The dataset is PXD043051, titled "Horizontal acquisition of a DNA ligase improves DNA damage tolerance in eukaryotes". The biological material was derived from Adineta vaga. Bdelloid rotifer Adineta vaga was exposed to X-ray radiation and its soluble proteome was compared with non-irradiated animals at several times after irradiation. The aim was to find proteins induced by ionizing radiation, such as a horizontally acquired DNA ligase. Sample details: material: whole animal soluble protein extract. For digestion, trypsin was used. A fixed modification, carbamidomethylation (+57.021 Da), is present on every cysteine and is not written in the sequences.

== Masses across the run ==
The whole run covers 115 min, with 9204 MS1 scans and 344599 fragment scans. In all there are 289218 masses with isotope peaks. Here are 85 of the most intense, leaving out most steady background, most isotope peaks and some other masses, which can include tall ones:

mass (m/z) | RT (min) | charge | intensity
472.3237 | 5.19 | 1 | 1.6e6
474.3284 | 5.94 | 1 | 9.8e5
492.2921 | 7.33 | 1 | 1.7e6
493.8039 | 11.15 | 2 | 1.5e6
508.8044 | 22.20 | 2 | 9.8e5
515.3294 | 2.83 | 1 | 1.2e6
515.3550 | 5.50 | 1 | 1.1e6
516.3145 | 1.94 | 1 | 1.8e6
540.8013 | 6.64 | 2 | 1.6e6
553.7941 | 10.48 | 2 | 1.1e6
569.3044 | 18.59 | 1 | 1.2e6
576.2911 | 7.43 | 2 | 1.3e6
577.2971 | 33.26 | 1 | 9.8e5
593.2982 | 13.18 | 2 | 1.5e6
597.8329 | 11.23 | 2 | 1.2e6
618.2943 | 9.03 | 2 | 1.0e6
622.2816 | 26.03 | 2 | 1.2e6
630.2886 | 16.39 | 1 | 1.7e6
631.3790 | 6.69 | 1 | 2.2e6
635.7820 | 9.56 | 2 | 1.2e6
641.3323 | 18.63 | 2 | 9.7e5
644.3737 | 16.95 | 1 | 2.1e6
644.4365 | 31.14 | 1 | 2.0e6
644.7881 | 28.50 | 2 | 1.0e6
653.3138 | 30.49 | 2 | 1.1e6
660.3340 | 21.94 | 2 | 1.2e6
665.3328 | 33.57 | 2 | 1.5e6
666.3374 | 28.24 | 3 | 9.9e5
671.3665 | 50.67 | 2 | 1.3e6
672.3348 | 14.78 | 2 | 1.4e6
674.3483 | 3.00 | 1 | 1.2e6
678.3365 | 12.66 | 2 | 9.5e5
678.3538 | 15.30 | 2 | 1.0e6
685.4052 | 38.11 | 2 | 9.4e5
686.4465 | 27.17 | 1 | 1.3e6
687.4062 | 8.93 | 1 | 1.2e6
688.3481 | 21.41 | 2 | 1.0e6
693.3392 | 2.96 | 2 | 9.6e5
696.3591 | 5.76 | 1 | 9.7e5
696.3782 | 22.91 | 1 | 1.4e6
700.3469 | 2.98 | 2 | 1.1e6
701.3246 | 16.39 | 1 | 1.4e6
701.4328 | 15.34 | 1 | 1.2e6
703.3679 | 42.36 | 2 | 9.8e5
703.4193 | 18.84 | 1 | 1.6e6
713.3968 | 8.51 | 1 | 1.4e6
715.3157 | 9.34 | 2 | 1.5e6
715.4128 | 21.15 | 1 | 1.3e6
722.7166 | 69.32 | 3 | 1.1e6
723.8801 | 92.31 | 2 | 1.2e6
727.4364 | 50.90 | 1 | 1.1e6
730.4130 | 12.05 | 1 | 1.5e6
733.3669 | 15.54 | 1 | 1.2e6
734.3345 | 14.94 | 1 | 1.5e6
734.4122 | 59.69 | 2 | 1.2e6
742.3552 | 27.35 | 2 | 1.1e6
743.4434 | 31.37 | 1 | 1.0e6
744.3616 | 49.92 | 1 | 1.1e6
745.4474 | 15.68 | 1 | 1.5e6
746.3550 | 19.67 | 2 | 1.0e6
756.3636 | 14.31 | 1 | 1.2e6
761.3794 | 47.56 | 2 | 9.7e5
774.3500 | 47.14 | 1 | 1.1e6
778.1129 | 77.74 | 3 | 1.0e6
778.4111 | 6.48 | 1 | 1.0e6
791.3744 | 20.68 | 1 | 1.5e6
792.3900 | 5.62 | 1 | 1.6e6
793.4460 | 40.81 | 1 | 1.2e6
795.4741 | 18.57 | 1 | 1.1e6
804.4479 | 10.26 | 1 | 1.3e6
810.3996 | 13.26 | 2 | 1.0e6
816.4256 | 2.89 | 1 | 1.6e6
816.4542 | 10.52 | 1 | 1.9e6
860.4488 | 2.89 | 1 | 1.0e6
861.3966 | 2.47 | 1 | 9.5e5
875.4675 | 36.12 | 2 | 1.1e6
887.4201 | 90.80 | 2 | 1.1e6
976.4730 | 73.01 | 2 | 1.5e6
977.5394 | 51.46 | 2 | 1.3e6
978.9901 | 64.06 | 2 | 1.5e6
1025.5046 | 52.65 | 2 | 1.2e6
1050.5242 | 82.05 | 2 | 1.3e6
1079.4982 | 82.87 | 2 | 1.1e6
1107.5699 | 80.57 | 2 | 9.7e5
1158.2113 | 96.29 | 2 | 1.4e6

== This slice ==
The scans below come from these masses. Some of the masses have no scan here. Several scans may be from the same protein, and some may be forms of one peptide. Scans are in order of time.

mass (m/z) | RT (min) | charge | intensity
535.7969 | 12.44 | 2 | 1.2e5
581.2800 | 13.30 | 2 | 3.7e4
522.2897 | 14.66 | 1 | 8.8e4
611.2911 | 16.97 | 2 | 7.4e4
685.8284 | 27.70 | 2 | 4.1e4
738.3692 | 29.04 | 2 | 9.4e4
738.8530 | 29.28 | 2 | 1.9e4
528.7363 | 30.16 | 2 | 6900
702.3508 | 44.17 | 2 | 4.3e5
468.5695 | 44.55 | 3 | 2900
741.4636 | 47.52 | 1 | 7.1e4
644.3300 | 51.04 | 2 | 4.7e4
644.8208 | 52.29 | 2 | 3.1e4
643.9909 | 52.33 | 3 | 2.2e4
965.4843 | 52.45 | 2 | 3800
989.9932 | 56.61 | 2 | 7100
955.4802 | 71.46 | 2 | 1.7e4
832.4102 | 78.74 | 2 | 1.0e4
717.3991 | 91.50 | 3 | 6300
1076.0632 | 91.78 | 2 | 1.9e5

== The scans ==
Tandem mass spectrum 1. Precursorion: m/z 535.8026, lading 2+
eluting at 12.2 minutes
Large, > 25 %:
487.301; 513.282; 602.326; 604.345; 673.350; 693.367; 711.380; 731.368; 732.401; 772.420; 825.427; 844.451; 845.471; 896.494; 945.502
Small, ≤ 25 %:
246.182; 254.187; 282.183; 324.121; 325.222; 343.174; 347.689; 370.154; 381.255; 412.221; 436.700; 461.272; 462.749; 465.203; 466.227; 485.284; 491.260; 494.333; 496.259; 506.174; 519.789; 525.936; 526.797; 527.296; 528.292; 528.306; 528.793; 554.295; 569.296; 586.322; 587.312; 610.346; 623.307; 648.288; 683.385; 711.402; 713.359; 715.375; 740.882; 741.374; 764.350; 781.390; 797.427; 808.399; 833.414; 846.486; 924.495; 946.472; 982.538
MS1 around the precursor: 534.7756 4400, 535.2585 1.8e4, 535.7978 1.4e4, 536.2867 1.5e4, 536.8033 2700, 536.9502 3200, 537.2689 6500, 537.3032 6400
Proposed peptide: RADGLPTNVK
How sure: 75%
Marked peaks: 246.18 is y2, 461.27 is y4, 343.17 is b3, 513.28 is b5, 711.38 is b7, 825.43 is b8, 924.50 is b9, 462.75 is b9++, 711.40 is y7-NH3, 896.49 is y9-H2O, 496.26 is b5-NH3, 693.37 is b7-H2O, 808.40 is b8-NH3, 485.28 is a5, 683.39 is a7, 797.43 is a8, 526.80 is parent-H2O++, 527.30 is parent-NH3++, 412.22 is int. PTNV

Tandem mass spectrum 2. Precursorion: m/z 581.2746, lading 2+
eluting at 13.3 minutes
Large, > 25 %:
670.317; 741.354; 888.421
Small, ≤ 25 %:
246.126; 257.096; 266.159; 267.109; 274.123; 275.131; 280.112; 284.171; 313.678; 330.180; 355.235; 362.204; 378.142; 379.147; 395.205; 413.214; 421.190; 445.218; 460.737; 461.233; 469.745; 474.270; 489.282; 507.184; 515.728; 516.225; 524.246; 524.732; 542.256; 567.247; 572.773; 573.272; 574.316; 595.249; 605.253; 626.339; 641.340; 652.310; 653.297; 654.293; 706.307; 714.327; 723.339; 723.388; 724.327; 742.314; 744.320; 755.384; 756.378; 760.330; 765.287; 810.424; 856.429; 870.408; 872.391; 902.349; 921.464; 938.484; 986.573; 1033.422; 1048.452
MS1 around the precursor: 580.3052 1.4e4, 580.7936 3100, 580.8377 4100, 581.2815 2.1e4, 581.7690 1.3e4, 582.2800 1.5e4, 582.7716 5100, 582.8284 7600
Proposed peptide: ICFAQEEHK
How sure: 99%
Marked peaks: 284.17 is y2, 413.21 is y3, 542.26 is y4, 670.32 is y5, 741.35 is y6, 888.42 is y7, 1048.45 is y8, 524.73 is y8++, 274.12 is b2, 421.19 is b3, 266.16 is y2-H2O, 395.21 is y3-H2O, 524.25 is y4-H2O, 652.31 is y5-H2O, 723.34 is y6-H2O, 724.33 is y6-NH3, 870.41 is y7-H2O, 515.73 is y8-H2O++, 246.13 is a2, 267.11 is int. EH, 379.15 is int. CFA

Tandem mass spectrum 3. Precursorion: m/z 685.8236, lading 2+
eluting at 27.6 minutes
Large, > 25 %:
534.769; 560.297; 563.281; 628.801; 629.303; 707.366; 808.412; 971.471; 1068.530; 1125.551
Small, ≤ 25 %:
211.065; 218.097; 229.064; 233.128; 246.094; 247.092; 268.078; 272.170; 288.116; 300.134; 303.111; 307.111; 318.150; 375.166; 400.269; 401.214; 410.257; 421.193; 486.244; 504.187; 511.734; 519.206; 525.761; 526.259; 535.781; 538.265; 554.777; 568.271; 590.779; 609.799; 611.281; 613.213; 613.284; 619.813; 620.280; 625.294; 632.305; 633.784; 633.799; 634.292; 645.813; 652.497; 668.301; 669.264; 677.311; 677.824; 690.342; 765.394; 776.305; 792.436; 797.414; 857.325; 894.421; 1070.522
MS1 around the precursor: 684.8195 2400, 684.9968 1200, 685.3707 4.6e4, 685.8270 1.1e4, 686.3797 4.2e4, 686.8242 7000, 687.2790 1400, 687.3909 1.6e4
Proposed peptide: NMGPYTFCKPR
How sure: 99%
Marked peaks: 272.17 is y2, 400.27 is y3, 560.30 is y4, 707.37 is y5, 808.41 is y6, 971.47 is y7, 486.24 is y7++, 1068.53 is y8, 534.77 is y8++, 1125.55 is y9, 563.28 is y9++, 628.80 is y10++, 246.09 is b2, 303.11 is b3, 690.34 is y5-NH3, 525.76 is y8-H2O++, 526.26 is y8-NH3++, 620.28 is y10-NH3++, 229.06 is b2-NH3, 218.10 is a2, 677.31 is parent-NH3++

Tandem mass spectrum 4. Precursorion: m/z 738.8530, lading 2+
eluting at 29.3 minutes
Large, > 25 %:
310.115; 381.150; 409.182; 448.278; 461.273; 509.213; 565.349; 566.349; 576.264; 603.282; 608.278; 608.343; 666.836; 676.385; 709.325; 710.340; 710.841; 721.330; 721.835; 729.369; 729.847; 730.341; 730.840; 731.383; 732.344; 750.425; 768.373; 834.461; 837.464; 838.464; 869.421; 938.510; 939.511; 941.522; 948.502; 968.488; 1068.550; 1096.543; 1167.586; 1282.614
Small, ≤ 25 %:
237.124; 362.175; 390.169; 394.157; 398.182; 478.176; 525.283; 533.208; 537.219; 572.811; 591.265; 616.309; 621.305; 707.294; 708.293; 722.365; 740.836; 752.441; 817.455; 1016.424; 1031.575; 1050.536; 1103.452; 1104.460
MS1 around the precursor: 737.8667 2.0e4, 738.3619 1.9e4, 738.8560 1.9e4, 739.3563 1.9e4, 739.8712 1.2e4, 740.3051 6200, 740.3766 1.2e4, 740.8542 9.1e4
Proposed peptide: GHN[+0.9840]AQVTCFSLNK
How sure: 99%
Marked peaks: 461.27 is y4, 608.34 is y5, 768.37 is y6, 869.42 is y7, 968.49 is y8, 1096.54 is y9, 1167.59 is y10, 1282.61 is y11, 710.34 is y12++, 310.12 is b3, 381.15 is b4, 509.21 is b5, 608.28 is b6, 709.33 is b7, 1016.42 is b9, 1103.45 is b10, 729.85 is parent-H2O++, 730.34 is parent-NH3++, 710.84 is y12++ isotope, 730.84 is parent-NH3++ isotope, 1104.46 is b10 isotope

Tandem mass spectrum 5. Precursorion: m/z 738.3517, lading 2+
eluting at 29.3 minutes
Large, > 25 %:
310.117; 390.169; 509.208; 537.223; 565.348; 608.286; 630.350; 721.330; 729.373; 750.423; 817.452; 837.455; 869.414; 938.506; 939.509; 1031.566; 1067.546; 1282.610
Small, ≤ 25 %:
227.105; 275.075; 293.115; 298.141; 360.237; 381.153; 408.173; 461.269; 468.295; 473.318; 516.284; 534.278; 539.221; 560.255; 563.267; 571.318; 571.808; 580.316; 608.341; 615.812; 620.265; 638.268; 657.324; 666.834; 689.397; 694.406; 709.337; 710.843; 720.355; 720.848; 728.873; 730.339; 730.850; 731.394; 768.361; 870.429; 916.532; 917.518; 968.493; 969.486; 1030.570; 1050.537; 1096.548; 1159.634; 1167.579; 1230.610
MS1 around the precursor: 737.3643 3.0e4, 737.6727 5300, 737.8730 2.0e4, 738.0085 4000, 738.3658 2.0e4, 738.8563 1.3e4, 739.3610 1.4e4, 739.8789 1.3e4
Against scan 4, this peptide measures about 1.00 Da lighter. The peaks in common include scan 4's y4, y5, y6, y7, y8, y9 and y10.
Proposed peptide: GHNAQVTCFSLNK
How sure: 80%
Marked peaks: 461.27 is y4, 608.34 is y5, 768.36 is y6, 869.41 is y7, 968.49 is y8, 1096.55 is y9, 1167.58 is y10, 608.29 is b11++

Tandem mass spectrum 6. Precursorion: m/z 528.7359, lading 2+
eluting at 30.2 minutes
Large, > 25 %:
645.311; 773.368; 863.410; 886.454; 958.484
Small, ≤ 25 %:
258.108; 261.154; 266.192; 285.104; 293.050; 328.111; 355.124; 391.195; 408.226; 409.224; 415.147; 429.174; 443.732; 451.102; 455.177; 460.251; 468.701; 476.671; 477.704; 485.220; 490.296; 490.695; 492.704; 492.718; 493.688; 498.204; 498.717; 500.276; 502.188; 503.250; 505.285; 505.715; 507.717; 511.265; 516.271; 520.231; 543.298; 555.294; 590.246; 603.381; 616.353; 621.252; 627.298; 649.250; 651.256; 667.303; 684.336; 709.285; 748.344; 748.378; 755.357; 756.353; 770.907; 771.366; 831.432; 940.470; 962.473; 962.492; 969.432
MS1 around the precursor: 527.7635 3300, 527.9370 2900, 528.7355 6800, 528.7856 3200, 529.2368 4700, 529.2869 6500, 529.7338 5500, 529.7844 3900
Proposed peptide: DQEEFFNK
How sure: 60%
Marked peaks: 261.15 is y2, 408.23 is y3, 555.29 is y4, 684.34 is y5, 502.19 is b4, 649.25 is b5, 391.20 is y3-NH3, 667.30 is y5-NH3, 355.12 is b3-H2O, 621.25 is a5, 520.23 is parent-NH3++

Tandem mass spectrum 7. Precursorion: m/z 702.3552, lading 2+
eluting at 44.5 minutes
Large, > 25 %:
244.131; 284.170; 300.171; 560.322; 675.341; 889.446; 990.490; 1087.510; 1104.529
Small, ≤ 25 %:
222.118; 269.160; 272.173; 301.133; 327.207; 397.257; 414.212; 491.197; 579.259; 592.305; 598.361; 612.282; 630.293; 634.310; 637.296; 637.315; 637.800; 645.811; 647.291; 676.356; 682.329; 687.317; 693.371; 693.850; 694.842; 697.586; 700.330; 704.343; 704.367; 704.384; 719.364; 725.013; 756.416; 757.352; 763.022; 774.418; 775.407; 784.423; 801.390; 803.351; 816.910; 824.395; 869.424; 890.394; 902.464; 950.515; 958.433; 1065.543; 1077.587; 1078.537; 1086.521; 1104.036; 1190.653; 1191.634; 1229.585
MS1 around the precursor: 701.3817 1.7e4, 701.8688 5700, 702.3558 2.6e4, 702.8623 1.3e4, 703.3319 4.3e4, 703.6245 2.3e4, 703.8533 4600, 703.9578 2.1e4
Proposed peptide: LWNTDVDYIHK
How sure: 99%
Marked peaks: 284.17 is y2, 397.26 is y3, 560.32 is y4, 675.34 is y5, 774.42 is y6, 889.45 is y7, 990.49 is y8, 1104.53 is y9, 645.81 is y10++, 300.17 is b2, 414.21 is b3, 630.29 is b5, 756.42 is y6-H2O, 1086.52 is y9-H2O, 1087.51 is y9-NH3, 637.30 is y10-NH3++, 612.28 is b5-H2O, 272.17 is a2, 693.85 is parent-NH3++

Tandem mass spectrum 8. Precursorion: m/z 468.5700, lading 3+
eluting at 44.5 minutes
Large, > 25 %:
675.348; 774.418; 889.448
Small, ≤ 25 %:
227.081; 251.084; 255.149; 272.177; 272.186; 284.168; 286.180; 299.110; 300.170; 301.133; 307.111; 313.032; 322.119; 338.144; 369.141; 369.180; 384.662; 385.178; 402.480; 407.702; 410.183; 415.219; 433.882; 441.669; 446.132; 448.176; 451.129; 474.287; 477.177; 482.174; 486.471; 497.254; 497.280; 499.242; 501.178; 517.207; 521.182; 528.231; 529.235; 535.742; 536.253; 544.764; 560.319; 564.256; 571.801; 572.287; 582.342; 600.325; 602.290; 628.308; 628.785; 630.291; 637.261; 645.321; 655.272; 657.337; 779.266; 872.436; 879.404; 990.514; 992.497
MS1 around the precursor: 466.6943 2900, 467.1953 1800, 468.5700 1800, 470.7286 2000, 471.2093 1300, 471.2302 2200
Same neutral mass as scan 7, in a different charge state and at about the same time. The peaks in common include scan 7's b2, b5, y2, y4, y5, y6 and y7.
Proposed peptide: LWNTDVDYIHK
How sure: 99%
Marked peaks: 284.17 is y2, 560.32 is y4, 675.35 is y5, 774.42 is y6, 889.45 is y7, 300.17 is b2, 630.29 is b5, 657.34 is y5-H2O, 497.25 is b4-H2O, 272.18 is a2, 602.29 is a5, 517.21 is int. WNTD

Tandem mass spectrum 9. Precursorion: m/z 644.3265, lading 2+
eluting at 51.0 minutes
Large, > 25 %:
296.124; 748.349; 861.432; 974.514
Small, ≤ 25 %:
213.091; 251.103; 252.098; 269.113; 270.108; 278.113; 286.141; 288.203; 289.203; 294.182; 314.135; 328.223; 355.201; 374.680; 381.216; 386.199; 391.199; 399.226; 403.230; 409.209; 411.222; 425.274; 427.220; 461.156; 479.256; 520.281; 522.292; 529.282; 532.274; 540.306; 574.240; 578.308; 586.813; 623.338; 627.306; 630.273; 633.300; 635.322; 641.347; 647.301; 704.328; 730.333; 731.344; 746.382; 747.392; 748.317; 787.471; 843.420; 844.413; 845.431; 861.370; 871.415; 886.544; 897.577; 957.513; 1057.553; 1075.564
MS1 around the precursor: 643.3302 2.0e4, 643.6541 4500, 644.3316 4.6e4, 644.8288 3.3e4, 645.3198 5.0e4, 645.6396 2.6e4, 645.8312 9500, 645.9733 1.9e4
Proposed peptide: none found

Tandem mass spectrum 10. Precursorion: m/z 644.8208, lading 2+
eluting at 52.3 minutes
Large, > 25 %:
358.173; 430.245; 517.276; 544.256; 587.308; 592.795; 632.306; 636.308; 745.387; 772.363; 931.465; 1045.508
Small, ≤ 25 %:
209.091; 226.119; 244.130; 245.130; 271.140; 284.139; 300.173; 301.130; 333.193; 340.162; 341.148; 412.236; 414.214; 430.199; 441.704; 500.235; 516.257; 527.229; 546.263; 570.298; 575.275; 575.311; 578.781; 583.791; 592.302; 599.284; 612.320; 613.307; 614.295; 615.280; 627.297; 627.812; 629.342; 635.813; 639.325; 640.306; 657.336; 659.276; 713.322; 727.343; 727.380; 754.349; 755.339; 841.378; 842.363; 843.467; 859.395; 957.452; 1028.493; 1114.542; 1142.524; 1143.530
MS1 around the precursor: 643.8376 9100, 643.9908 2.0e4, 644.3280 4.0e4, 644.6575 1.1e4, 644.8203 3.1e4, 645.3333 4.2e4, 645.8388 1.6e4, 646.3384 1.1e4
Proposed peptide: DKNWLDSPWK
How sure: 99%
Marked peaks: 333.19 is y2, 430.25 is y3, 517.28 is y4, 632.31 is y5, 745.39 is y6, 931.47 is y7, 1045.51 is y8, 587.31 is y9++, 244.13 is b2, 358.17 is b3, 544.26 is b4, 657.34 is b5, 772.36 is b6, 859.40 is b7, 430.20 is b7++, 1142.52 is b9, 412.24 is y3-H2O, 614.30 is y5-H2O, 615.28 is y5-NH3, 727.38 is y6-H2O, 1028.49 is y8-NH3, 226.12 is b2-H2O, 340.16 is b3-H2O, 341.15 is b3-NH3, 527.23 is b4-NH3, 639.33 is b5-H2O, 640.31 is b5-NH3, 754.35 is b6-H2O, 755.34 is b6-NH3, 841.38 is b7-H2O, 842.36 is b7-NH3, 516.26 is a4, 629.34 is a5, 635.81 is parent-H2O++, 636.31 is parent-NH3++, 284.14 is int. PW, 300.17 is int. WL, 301.13 is int. NW, 414.21 is int. NWL

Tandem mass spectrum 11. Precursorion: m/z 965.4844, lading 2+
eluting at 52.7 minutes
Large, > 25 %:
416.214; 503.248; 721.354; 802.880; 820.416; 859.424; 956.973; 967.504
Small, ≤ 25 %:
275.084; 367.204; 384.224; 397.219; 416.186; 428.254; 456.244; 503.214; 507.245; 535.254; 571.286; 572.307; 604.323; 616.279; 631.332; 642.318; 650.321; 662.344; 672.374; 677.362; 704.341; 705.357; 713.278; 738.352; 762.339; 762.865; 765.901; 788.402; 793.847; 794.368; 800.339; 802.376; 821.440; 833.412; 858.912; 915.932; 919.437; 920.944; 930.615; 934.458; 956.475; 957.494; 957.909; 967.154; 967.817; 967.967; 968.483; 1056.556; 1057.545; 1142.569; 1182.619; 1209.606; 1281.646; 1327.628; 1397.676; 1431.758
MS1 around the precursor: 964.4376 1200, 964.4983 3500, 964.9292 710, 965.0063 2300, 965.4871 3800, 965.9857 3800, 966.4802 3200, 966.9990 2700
Proposed peptide: VNIEFGQANHVAFSPDGK
How sure: 99%
Marked peaks: 416.21 is y4, 503.25 is y5, 650.32 is y6, 721.35 is y7, 820.42 is y8, 957.49 is y9, 1142.57 is y11, 1327.63 is y13, 802.38 is y15++, 858.91 is y16++, 915.93 is y17++, 456.24 is b4, 788.40 is b7, 859.42 is b8, 1209.61 is b11, 642.32 is b6-H2O, 705.36 is b13-H2O++, 956.48 is parent-H2O++, 956.97 is parent-NH3++

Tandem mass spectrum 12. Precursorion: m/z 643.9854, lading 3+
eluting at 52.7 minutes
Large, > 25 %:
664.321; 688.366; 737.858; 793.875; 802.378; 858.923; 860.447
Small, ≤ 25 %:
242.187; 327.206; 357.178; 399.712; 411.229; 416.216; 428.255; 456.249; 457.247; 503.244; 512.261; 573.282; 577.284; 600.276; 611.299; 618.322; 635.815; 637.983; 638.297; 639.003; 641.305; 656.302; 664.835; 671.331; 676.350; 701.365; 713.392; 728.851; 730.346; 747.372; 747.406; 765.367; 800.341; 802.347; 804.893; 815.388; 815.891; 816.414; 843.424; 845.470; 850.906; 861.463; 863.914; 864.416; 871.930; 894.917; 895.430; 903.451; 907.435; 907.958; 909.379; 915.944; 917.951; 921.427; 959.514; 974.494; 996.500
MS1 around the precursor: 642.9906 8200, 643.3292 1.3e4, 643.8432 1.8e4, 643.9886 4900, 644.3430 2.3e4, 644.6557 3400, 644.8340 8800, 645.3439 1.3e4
Same neutral mass as scan 11, at another charge and at about the same time. The peaks in common include that scan's b4, y4, y5, y15++, y16++ and y17++.
Proposed peptide: VNIEFGQANHVAFSPDGK
How sure: 99%
Marked peaks: 416.22 is y4, 503.24 is y5, 635.82 is y12++, 664.32 is y13++, 737.86 is y14++, 802.38 is y15++, 858.92 is y16++, 915.94 is y17++, 327.21 is b3, 456.25 is b4, 863.91 is b16++, 728.85 is y14-H2O++, 793.88 is y15-NH3++, 907.44 is y17-NH3++, 428.26 is a4, 637.98 is parent-H2O+++, 357.18 is int. NIE, 864.42 is b16++ isotope

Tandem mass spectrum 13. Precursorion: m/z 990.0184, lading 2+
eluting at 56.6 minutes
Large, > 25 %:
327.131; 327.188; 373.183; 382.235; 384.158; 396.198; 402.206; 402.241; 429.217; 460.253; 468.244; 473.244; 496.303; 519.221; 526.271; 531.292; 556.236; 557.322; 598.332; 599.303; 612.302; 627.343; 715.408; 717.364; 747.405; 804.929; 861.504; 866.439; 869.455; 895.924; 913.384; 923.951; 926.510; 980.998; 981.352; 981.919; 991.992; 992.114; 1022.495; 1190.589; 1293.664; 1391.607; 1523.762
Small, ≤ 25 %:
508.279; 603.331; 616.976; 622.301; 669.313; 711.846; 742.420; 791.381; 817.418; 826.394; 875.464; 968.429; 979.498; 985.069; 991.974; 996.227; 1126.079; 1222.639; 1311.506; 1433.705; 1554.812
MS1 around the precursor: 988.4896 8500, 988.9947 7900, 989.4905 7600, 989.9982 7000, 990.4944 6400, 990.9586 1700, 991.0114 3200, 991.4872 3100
Proposed peptide: ELQDLASQHELIAENIR
How sure: 35%
Could also be: ELQDIASQHEIIAENLR 30%; EIQDIASQHEIIAENLR 30%
The I/L forms fit the peaks equally well.
Marked peaks (best match): 402.24 is y3, 531.29 is y4, 715.41 is y6, 1222.64 is y10, 747.41 is y13++, 804.93 is y14++, 599.30 is b5, 1022.50 is b9, 981.00 is parent-H2O++

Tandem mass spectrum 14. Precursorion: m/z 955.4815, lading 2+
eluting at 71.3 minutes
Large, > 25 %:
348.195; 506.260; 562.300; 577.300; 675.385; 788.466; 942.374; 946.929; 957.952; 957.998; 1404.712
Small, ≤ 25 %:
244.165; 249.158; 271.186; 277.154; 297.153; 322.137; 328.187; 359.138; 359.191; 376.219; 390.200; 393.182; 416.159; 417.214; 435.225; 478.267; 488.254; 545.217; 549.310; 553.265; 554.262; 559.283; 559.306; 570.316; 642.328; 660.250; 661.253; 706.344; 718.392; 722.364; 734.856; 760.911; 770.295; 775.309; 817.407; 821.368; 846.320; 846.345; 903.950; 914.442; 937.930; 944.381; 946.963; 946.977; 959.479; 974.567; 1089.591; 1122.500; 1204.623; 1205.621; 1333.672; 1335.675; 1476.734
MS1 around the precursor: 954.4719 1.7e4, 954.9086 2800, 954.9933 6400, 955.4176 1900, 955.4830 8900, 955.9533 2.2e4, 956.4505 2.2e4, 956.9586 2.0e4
Proposed peptide: YLASAAEDDSVLLWQTK
How sure: 99%
Marked peaks: 376.22 is y3, 562.30 is y4, 675.39 is y5, 788.47 is y6, 974.57 is y8, 1089.59 is y9, 1204.62 is y10, 1333.67 is y11, 1404.71 is y12, 817.41 is y15++, 277.15 is b2, 348.20 is b3, 435.23 is b4, 506.26 is b5, 577.30 is b6, 706.34 is b7, 821.37 is b8, 1122.50 is b11, 359.19 is y3-NH3, 417.21 is b4-H2O, 488.25 is b5-H2O, 559.28 is b6-H2O, 249.16 is a2, 478.27 is a5, 946.96 is parent-NH3++, 1205.62 is y10 isotope

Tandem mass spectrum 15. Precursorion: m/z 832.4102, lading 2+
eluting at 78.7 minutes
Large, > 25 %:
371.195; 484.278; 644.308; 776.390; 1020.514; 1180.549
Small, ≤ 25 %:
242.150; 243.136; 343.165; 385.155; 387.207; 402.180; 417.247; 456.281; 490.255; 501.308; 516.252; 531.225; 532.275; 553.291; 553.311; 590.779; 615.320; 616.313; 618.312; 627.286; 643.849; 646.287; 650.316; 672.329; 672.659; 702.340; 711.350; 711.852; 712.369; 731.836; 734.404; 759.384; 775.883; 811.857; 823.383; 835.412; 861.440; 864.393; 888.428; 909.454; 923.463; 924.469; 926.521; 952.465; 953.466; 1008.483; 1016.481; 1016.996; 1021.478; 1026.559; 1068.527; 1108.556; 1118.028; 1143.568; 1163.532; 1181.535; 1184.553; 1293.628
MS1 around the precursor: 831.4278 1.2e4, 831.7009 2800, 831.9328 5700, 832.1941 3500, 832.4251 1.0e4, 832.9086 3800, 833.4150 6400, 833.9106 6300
Proposed peptide: IEQLCPFPFDEIR
How sure: 99%
Marked peaks: 417.25 is y3, 532.28 is y4, 776.39 is y6, 923.46 is y7, 1020.51 is y8, 1180.55 is y9, 590.78 is y9++, 1293.63 is y10, 711.35 is y11++, 775.88 is y12++, 243.14 is b2, 371.20 is b3, 484.28 is b4, 644.31 is b5, 888.43 is b7, 1163.53 is y9-NH3, 702.34 is y11-H2O++, 627.29 is b5-NH3, 456.28 is a4, 616.31 is a5, 242.15 is int. QL, 402.18 is int. QLC, 531.23 is int. EQLC

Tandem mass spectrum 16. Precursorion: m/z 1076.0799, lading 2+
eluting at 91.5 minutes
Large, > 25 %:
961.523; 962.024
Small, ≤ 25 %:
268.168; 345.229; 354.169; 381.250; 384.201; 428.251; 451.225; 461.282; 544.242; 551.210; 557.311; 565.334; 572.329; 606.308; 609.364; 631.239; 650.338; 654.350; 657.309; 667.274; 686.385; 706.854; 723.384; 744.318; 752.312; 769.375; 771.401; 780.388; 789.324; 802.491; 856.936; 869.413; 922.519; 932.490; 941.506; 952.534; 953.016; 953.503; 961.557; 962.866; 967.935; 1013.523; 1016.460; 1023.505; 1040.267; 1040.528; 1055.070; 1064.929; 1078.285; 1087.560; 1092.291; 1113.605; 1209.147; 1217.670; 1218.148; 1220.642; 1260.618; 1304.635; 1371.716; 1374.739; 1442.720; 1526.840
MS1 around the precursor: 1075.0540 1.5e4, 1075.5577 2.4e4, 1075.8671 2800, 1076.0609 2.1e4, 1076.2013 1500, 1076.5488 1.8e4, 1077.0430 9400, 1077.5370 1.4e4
Proposed peptide: LDPLGILEADLSGERPEGIR picked at isotope +1
How sure: 65%
Marked peaks: 345.23 is y3, 1113.61 is y10, 557.31 is y10++, 650.34 is y12++, 771.40 is y14++, 961.52 is y18++, 609.36 is b6, 922.52 is b9, 606.31 is y11-NH3++, 953.02 is y18-NH3++, 268.17 is int. PLG, 381.25 is int. PLGI, 962.02 is y18++ isotope

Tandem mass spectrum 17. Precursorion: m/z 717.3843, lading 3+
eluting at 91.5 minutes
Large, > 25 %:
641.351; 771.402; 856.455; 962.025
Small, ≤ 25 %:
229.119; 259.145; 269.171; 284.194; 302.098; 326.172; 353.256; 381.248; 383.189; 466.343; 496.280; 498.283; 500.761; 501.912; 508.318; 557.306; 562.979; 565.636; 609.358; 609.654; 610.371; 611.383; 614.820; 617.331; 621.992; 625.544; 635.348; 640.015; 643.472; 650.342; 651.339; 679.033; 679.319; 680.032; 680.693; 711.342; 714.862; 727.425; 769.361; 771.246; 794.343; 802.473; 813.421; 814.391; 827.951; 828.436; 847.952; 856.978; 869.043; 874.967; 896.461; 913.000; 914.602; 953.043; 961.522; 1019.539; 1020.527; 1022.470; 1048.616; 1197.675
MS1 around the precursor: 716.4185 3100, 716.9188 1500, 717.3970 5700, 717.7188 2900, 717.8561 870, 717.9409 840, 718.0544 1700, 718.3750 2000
Proposed peptide: LDPLGILEADLSGERPEGIR
How sure: 99%
Marked peaks: 727.43 is y6, 856.46 is y7, 500.76 is y9++, 557.31 is y10++, 614.82 is y11++, 650.34 is y12++, 714.86 is y13++, 771.40 is y14++, 827.95 is y15++, 913.00 is y17++, 961.52 is y18++, 641.35 is y18+++, 229.12 is b2, 326.17 is b3, 496.28 is b5, 609.36 is b6, 896.46 is y8-NH3, 847.95 is y16-NH3++, 1019.54 is b10-H2O, 381.25 is int. PLGI

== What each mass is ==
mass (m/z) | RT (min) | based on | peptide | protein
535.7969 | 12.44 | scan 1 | RADGLPTNVK (uncertain) | Transducin beta-like protein 2 (A0A813RWS6), if the peptide is right
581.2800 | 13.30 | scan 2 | ICFAQEEHK | 2-oxoglutarate dehydrogenase complex component E1 (A0A813R037)
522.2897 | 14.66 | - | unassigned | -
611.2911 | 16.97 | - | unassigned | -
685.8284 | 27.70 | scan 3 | NMGPYTFCKPR | 2-oxoglutarate dehydrogenase complex component E1 (A0A813R037)
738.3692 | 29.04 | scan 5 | GHNAQVTCFSLNK (uncertain) | Transducin beta-like protein 2 (A0A813RWS6), if the peptide is right
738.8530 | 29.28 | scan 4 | GHN[+0.9840]AQVTCFSLNK | Transducin beta-like protein 2 (A0A813RWS6)
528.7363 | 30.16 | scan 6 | DQEEFFNK (uncertain) | Formin-binding protein 1-like protein (A0A813ZQB6), if the peptide is right
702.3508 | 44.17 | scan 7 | LWNTDVDYIHK | a variant or close relative of Transducin beta-like protein 2 (A0A813RWS6)
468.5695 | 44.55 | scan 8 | LWNTDVDYIHK | a variant or close relative of Transducin beta-like protein 2 (A0A813RWS6)
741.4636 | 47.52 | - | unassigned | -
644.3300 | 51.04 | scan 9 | unassigned | -
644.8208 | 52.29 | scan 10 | DKNWLDSPWK | 2-oxoglutarate dehydrogenase complex component E1 (A0A813R037)
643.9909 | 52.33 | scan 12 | VNIEFGQANHVAFSPDGK | Transducin beta-like protein 2 (A0A813RWS6)
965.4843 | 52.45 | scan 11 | VNIEFGQANHVAFSPDGK | Transducin beta-like protein 2 (A0A813RWS6)
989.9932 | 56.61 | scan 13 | ELQDLASQHELIAENIR (I or L uncertain) | Formin-binding protein 1-like protein (A0A813ZQB6)
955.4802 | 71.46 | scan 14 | YLASAAEDDSVLLWQTK | Transducin beta-like protein 2 (A0A813RWS6)
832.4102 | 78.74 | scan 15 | IEQLCPFPFDEIR | 2-oxoglutarate dehydrogenase complex component E1 (A0A813R037)
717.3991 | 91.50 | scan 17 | LDPLGILEADLSGERPEGIR | 2-oxoglutarate dehydrogenase complex component E1 (A0A813R037)
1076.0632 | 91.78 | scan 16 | LDPLGILEADLSGERPEGIR picked at isotope +1 (uncertain) | 2-oxoglutarate dehydrogenase complex component E1 (A0A813R037), if the peptide is right

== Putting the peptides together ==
- Scans 2, 3, 10, 15 and 17: 5 peptides of 2-oxoglutarate dehydrogenase complex component E1 (EDS130_LOCUS3526, A0A813R037, Adineta ricciae). These scans cover residues 760-769, 793-812, 1574-1586 and 1597-1616 of its 1665 residues. Scan 16 may belong here too.
- Scans 4, 7, 8, 11, 12 and 14: 4 peptides of Transducin beta-like protein 2 (EDS130_LOCUS4137, A0A813RWS6, Adineta ricciae) or of its close relatives. Scans 1 and 5 may belong here too.